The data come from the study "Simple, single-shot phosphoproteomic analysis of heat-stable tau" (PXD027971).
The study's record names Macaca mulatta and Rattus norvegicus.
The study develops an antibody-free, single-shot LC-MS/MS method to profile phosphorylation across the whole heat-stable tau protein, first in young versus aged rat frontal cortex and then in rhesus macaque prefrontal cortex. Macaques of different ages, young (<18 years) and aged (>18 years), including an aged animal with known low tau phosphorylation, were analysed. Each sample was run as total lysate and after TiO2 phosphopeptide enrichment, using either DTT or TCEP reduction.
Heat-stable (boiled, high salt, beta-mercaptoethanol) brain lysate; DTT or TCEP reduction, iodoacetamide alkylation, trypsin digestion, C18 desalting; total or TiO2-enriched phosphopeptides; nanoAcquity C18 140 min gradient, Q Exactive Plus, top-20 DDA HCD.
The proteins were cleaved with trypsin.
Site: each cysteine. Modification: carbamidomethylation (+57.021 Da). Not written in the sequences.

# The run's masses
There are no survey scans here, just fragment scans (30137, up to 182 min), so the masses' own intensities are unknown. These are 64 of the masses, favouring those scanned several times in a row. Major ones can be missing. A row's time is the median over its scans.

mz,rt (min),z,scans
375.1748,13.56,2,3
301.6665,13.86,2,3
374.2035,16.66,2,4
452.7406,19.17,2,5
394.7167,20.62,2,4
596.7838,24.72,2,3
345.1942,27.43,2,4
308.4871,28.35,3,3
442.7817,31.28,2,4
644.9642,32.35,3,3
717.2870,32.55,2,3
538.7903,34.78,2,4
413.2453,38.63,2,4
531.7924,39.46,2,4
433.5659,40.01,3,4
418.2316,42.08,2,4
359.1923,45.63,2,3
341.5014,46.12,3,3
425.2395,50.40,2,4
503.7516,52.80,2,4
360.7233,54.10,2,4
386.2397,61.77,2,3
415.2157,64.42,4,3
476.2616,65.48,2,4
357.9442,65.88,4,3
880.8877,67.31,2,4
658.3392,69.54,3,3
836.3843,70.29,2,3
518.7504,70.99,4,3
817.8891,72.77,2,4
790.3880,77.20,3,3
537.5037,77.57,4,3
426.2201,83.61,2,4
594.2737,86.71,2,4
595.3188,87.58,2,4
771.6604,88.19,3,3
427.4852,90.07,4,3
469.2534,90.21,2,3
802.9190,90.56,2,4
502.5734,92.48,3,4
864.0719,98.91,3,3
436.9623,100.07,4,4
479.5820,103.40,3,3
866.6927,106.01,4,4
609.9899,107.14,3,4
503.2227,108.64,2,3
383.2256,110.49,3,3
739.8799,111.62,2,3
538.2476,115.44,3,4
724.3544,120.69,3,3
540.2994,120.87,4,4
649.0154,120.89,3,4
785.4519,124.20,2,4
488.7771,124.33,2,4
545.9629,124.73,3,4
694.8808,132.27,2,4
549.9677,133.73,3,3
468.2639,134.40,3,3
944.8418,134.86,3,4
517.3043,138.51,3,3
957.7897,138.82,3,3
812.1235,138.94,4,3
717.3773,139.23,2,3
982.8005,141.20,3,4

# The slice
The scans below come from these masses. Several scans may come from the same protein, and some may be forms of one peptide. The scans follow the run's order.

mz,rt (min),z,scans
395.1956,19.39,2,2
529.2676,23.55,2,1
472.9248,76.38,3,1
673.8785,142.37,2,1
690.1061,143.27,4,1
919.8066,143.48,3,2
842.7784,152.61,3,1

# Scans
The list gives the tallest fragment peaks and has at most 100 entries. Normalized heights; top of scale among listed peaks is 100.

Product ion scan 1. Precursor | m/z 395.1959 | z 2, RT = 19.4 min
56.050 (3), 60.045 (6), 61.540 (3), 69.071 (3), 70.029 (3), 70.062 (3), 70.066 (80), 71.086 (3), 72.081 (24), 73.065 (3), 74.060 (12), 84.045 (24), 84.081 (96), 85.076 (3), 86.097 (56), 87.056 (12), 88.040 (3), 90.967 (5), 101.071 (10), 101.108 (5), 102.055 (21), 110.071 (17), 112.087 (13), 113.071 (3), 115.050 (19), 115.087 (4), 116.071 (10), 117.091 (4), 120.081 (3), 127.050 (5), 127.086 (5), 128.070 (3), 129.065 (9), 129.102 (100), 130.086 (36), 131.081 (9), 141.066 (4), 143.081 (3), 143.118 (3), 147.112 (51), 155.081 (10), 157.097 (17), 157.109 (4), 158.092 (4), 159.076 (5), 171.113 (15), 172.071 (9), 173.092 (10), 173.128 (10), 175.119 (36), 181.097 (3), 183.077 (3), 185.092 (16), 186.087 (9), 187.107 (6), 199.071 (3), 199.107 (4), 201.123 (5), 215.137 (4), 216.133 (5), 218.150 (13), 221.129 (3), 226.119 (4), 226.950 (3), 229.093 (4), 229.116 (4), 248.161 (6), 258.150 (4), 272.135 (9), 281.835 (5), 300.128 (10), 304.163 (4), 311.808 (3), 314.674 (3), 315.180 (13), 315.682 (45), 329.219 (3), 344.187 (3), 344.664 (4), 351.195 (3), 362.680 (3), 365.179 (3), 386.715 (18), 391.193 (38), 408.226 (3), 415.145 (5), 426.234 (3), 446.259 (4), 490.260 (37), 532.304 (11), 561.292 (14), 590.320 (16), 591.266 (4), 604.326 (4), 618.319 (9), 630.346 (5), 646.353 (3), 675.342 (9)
Fragment ions: 175.119 = y1+ +R, 304.163 = y2+ +E, 391.193 = y3+ +S, 490.260 = y4+ +V, 561.292 = y5+ +A, 618.319 = y6+ +G, 675.342 = y7+ +G, 115.050 = b2+ +GG, 172.071 = b3+ +G, 229.093 = b4+ +G, 300.128 = b5+ +A, 157.109 = y1-H2O+, 158.092 = y1-NH3+, 87.056 = a2+, 272.135 = a5+, 60.045 = Imm-S, 72.081 = Imm-V, 84.045 = Imm-E-H2O, 102.055 = Imm-E, 112.087 = Imm-R-NH3
Leading candidate: GGGGAVSER
ID confidence: 99%

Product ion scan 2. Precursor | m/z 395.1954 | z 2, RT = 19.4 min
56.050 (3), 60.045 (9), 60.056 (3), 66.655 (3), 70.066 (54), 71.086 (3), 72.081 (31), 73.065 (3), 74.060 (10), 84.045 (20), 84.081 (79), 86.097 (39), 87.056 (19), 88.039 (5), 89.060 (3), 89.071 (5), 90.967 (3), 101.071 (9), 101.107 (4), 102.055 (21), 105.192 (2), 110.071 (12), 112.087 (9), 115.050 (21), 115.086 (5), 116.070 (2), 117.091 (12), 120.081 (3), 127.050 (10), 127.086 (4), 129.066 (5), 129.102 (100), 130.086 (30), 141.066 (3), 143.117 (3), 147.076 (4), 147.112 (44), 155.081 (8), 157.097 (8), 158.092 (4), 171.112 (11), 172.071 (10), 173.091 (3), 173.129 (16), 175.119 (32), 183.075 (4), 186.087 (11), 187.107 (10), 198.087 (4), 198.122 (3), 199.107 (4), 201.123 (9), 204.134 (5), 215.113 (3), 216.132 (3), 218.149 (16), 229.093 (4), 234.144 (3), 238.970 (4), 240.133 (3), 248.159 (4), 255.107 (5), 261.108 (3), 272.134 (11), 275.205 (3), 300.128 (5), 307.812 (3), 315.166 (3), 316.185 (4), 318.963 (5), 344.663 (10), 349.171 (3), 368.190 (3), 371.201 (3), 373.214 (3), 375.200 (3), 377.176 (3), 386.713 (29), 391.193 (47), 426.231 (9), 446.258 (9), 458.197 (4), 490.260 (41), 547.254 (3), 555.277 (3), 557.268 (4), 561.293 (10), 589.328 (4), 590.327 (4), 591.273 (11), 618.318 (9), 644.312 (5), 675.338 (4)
The same precursor as scan 1 and at about the same time. Recurring here: that scan's b4+, b5+, y1+, y3+, y4+, y5+, y6+ and y7+.
Fragment ions: 175.119 = y1+ +R, 391.193 = y3+ +SE, 490.260 = y4+ +V, 561.293 = y5+ +A, 618.318 = y6+ +G, 675.338 = y7+ +G, 115.050 = b2+ +GG, 172.071 = b3+ +G, 229.093 = b4+ +G, 300.128 = b5+ +A, 158.092 = y1-NH3+, 87.056 = a2+, 272.134 = a5+, 186.087 = internal GGA, 315.166 = internal GAVS, 60.045 = Imm-S, 72.081 = Imm-V, 84.045 = Imm-E-H2O, 102.055 = Imm-E, 112.087 = Imm-R-NH3
Leading candidate: GGGGAVSER
ID confidence: 99%

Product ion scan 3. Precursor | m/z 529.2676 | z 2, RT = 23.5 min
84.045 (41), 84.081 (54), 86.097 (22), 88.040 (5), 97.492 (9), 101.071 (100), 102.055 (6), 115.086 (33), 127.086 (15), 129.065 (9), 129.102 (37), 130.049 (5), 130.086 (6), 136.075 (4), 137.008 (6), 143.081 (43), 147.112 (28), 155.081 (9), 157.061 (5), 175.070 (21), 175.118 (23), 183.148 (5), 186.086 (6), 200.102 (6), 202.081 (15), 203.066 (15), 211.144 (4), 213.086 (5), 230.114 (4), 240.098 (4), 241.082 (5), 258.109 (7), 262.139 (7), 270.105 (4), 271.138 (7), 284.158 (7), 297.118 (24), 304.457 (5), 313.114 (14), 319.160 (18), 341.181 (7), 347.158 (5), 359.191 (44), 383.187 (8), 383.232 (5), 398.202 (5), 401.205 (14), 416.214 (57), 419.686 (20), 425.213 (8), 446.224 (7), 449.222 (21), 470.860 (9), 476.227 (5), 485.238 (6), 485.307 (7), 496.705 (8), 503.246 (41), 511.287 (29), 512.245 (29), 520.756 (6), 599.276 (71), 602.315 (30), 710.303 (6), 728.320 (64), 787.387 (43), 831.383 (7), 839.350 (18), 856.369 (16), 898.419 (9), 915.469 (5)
Fragment ions: 147.112 = y1+ +K, 262.139 = y2+ +D, 359.191 = y3+ +P, 446.224 = y4+ +S, 503.246 = y5+ +G, 602.315 = y6+ +V, 787.387 = y8+ +GQ, 915.469 = y9+ +Q, 143.081 = b2+ +AA, 271.138 = b3+ +Q, 129.102 = y1-H2O+, 130.086 = y1-NH3+, 341.181 = y3-H2O+, 485.238 = y5-H2O+, 898.419 = y9-NH3+, 449.222 = y9-H2O++, 115.086 = a2+, 520.756 = precursor-NH3++, 84.045 = Imm-Q-NH3, 84.081 = Imm-K-NH3, 88.040 = Imm-D, 101.071 = Imm-Q
Leading candidate: AAQGQVGSPDK
ID confidence: 99%
Further peaks fit a co-eluting peptide: DSQESSSYR, 2+, precursor 529.72. Ions: 175.118 = y1+, 203.066 = b2+, 425.213 = y3+, 512.245 = y4+, 599.276 = y5+, 728.320 = y6+

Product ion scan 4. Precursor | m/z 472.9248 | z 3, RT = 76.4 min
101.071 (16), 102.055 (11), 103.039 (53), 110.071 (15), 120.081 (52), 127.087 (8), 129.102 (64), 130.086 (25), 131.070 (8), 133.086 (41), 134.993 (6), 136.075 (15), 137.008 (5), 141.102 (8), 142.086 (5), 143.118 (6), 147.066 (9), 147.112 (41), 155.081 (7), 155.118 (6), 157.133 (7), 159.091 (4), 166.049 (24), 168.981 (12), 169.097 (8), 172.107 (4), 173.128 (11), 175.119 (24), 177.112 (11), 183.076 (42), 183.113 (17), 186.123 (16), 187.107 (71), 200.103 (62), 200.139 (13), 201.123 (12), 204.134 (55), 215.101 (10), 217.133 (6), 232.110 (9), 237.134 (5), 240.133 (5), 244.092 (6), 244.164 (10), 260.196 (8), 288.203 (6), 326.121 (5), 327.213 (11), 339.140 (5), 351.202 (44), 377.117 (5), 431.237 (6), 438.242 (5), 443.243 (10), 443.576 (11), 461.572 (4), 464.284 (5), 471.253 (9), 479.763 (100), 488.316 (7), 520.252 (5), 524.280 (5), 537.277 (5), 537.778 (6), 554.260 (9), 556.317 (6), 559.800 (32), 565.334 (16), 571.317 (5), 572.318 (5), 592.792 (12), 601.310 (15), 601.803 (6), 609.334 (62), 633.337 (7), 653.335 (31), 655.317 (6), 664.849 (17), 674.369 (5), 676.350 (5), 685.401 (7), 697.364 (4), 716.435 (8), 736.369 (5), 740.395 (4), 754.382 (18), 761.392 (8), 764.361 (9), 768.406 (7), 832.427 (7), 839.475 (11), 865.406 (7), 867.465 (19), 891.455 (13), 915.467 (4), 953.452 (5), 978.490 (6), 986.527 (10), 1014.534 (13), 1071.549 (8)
Fragment ions: 147.112 = y1+ +K, 204.134 = y2+ +G, 351.202 = y3+ +F, 464.284 = y4+ +I, 565.334 = y5+ +T, 891.455 = y9+, 524.280 = y10++ +R, 559.800 = y11++ +A, 609.334 = y12++ +V, 200.103 = b2+ +AQ, 129.102 = y1-H2O+, 130.086 = y1-NH3+, 186.123 = y2-H2O+, 187.107 = y2-NH3+, 664.849 = y13-NH3++, 183.076 = b2-NH3+, 172.107 = a2+, 327.213 = internal VAR, 101.071 = Imm-Q, 120.081 = Imm-F
Leading candidate: AQVARPGGDTIFGK
ID confidence: 99%

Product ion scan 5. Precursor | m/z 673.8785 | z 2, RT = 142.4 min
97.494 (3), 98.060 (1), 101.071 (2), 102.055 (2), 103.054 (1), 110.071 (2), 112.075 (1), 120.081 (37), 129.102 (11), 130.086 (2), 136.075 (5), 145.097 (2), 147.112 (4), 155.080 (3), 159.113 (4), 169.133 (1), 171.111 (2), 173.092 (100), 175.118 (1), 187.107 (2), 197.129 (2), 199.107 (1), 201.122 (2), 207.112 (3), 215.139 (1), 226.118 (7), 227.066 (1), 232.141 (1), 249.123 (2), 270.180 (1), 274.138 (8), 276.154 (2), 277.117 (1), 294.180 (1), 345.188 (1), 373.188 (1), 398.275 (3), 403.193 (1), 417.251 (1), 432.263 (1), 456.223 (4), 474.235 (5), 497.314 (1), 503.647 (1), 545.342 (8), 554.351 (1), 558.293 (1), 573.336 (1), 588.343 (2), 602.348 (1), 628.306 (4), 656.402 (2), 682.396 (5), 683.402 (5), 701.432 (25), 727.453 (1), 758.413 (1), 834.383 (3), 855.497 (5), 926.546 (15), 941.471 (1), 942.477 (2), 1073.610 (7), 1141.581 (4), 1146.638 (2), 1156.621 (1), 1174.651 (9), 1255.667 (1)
Fragment ions: 173.092 = y2+ +PG, 274.138 = y3+ +T, 398.275 = b4+, 545.342 = b5+ +F, 701.432 = b7+ +GV, 855.497 = b9+ +PG, 926.546 = b10+ +A, 1073.610 = b11+ +F, 1174.651 = b12+ +T, 155.080 = y2-H2O+, 403.193 = y4-H2O+, 474.235 = y5-H2O+, 628.306 = y7-H2O+, 169.133 = internal VP-CO, 171.111 = internal TP-CO, 197.129 = internal VP, 199.107 = internal TP, 226.118 = internal PGA, 249.123 = internal FT, 270.180 = internal GVL, 373.188 = internal PGAF, 417.251 = internal GVLF, 120.081 = Imm-F
Leading candidate: KGVLFGVPGAFTPG
ID confidence: 99%

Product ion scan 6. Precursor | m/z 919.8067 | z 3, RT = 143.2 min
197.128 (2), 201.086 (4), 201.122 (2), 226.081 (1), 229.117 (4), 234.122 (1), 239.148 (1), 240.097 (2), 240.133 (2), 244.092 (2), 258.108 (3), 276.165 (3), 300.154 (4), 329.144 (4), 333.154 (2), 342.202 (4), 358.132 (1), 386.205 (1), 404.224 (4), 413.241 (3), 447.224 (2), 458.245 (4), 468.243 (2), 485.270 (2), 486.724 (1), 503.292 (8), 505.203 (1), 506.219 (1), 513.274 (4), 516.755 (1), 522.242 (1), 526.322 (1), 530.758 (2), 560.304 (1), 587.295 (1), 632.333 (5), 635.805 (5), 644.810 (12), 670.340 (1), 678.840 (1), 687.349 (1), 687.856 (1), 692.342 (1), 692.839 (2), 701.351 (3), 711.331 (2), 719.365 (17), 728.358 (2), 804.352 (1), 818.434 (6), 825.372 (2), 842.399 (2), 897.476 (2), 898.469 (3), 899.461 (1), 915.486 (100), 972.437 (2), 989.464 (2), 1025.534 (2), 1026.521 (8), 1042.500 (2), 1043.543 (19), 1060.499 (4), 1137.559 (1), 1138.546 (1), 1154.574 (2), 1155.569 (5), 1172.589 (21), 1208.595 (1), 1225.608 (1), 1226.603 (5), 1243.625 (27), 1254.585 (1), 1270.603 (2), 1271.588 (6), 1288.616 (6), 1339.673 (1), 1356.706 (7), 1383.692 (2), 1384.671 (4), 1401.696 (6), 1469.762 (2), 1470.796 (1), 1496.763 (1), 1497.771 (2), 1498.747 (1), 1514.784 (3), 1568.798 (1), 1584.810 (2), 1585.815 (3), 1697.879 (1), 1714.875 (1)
Fragment ions: 276.165 = y2+ +TR, 404.224 = y3+ +Q, 503.292 = y4+ +V, 632.333 = y5+ +E, 719.365 = y6+ +S, 818.434 = y7+ +V, 915.486 = y8+ +P, 458.245 = y8++, 1043.543 = y9+ +Q, 1172.589 = y10+ +E, 1243.625 = y11+ +A, 1356.706 = y12+ +I, 1584.810 = y14+ +DL, 386.205 = b3+ +QKE, 485.270 = b4+ +V, 728.358 = b6+ +NE, 842.399 = b7+ +N, 989.464 = b8+ +F, 1060.499 = b9+ +A, 530.758 = b9++, 587.295 = b10++ +I, 1288.616 = b11+ +D, 644.810 = b11++, 1401.696 = b12+ +L, 701.351 = b12++, 1514.784 = b13+ +I, 1585.815 = b14+ +A, 897.476 = y8-H2O+, 1025.534 = y9-H2O+, 1026.521 = y9-NH3+, 513.274 = y9-H2O++, 1154.574 = y10-H2O+, 1225.608 = y11-H2O+, 1226.603 = y11-NH3+, 1339.673 = y12-NH3+, 670.340 = y12-NH3++, 239.148 = b2-H2O+, 240.133 = b2-NH3+, 468.243 = b4-NH3+, 711.331 = b6-NH3+, 825.372 = b7-NH3+, 972.437 = b8-NH3+, 486.724 = b8-NH3++, 1042.500 = b9-H2O+, 522.242 = b9-NH3++, 1155.569 = b10-H2O+, 1270.603 = b11-H2O+, 1271.588 = b11-NH3+, 635.805 = b11-H2O++, 1383.692 = b12-H2O+, 1384.671 = b12-NH3+, 692.342 = b12-H2O++, 692.839 = b12-NH3++, 1496.763 = b13-H2O+, 1568.798 = b14-NH3+, 197.128 = internal PV, 201.086 = internal AE, 201.122 = internal EV-CO, 226.081 = internal NE-H2O, 229.117 = internal EV, 240.097 = internal EQ-H2O, 244.092 = internal NE, 258.108 = internal EQ, 300.154 = internal AID, 329.144 = internal AEQ, 333.154 = internal NFA, 342.202 = internal IDL, 358.132 = internal NEN, 447.224 = internal FAID, 505.203 = internal NENF, 1497.771 = b13-H2O+ M+1
Leading candidate: QKEVNENFAIDLIAEQPVSEVQTR
ID confidence: 99%

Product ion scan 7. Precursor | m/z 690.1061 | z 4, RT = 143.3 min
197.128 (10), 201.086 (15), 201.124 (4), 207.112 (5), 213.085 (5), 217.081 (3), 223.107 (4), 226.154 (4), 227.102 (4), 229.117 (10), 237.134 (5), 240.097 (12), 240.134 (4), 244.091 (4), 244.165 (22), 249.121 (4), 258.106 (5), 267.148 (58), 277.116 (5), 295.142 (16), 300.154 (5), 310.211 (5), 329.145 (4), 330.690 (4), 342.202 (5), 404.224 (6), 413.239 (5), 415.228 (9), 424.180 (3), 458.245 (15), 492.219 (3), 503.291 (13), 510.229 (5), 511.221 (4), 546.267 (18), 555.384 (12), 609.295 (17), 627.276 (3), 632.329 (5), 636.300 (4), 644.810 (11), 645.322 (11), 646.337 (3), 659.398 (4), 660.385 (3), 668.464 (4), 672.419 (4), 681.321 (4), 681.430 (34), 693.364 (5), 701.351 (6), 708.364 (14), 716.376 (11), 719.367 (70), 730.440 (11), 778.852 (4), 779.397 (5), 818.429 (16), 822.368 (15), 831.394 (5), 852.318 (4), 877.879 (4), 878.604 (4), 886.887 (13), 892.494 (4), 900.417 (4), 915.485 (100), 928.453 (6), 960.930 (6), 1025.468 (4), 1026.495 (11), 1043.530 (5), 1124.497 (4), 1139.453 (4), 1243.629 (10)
Same neutral mass as scan 6, at another charge and at about the same time. The peaks in common include scan 6's y4+, y5+, y6+, y7+, y8+, y8++, y9+ and y11+.
Fragment ions: 404.224 = y3+ +QTR, 503.291 = y4+ +V, 632.329 = y5+ +E, 719.367 = y6+ +S, 818.429 = y7+ +V, 915.485 = y8+ +P, 458.245 = y8++, 1043.530 = y9+ +Q, 1243.629 = y11+ +AE, 644.810 = b11++, 701.351 = b12++ +L, 240.134 = b2-NH3+, 636.300 = b11-NH3++, 300.154 = internal AID, 329.145 = internal AEQ, 342.202 = internal IDL, 413.239 = internal AIDL
Leading candidate: QKEVNENFAIDLIAEQPVSEVQTR
ID confidence: 90%

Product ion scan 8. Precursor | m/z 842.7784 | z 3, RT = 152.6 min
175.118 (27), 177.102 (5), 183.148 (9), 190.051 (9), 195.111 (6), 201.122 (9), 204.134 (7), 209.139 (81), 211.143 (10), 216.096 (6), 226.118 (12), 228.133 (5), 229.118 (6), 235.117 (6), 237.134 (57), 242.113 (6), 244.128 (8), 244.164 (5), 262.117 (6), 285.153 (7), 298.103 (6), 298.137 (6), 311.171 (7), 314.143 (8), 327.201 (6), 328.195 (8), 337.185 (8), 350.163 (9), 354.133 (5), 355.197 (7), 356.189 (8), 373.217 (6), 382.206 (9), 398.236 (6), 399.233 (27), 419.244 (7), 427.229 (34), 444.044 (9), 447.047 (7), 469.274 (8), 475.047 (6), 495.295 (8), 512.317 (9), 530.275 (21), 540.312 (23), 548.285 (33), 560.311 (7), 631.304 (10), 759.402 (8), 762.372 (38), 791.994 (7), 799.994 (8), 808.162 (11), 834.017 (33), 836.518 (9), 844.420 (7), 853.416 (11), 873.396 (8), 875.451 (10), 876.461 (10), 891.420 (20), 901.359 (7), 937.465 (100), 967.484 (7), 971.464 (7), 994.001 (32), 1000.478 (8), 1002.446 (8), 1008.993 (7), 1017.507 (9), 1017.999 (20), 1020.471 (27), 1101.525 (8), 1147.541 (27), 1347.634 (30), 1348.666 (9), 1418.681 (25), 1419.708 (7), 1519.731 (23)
Fragment ions: 175.118 = y1+ +R, 373.217 = y3+ +TP, 631.304 = y5+ +EE, 759.402 = y6+ +K, 1147.541 = y9+ +ECV, 1347.634 = y11+ +SL, 1418.681 = y12+ +A, 1519.731 = y13+ +T, 937.465 = y17++, 994.001 = y18++ +L, 314.143 = b5+, 427.229 = b6+ +L, 540.312 = b7+ +I, 356.189 = y3-NH3+, 1000.478 = y8-H2O+, 399.233 = a6+, 512.317 = a7+, 228.133 = internal GGL, 242.113 = internal PGS, 285.153 = internal GGGL, 355.197 = internal LPGS
Leading candidate: AAGGGLILPGSLTASLECVKEETPR
ID confidence: 99%

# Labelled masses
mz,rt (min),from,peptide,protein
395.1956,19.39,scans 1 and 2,GGGGAVSER,AMER2
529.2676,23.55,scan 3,AAQGQVGSPDK,SRCIN1
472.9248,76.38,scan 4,AQVARPGGDTIFGK,HINT1
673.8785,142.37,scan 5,KGVLFGVPGAFTPG,PRDX5
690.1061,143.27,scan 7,QKEVNENFAIDLIAEQPVSEVQTR,"NADH dehydrogenase [ubiquinone] iron-sulfur protein 6, mitochondrial (A0A8J8XJQ3)"
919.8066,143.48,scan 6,QKEVNENFAIDLIAEQPVSEVQTR,"NADH dehydrogenase [ubiquinone] iron-sulfur protein 6, mitochondrial (A0A8J8XJQ3)"
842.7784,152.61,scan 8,AAGGGLILPGSLTASLECVKEETPR,AMER2

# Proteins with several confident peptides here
- Scans 1, 2 and 8: 2 peptides of APC membrane recruitment protein 2 (AMER2, F7HQM9). These scans cover residues 8-16 and 217-241 of its 550 residues.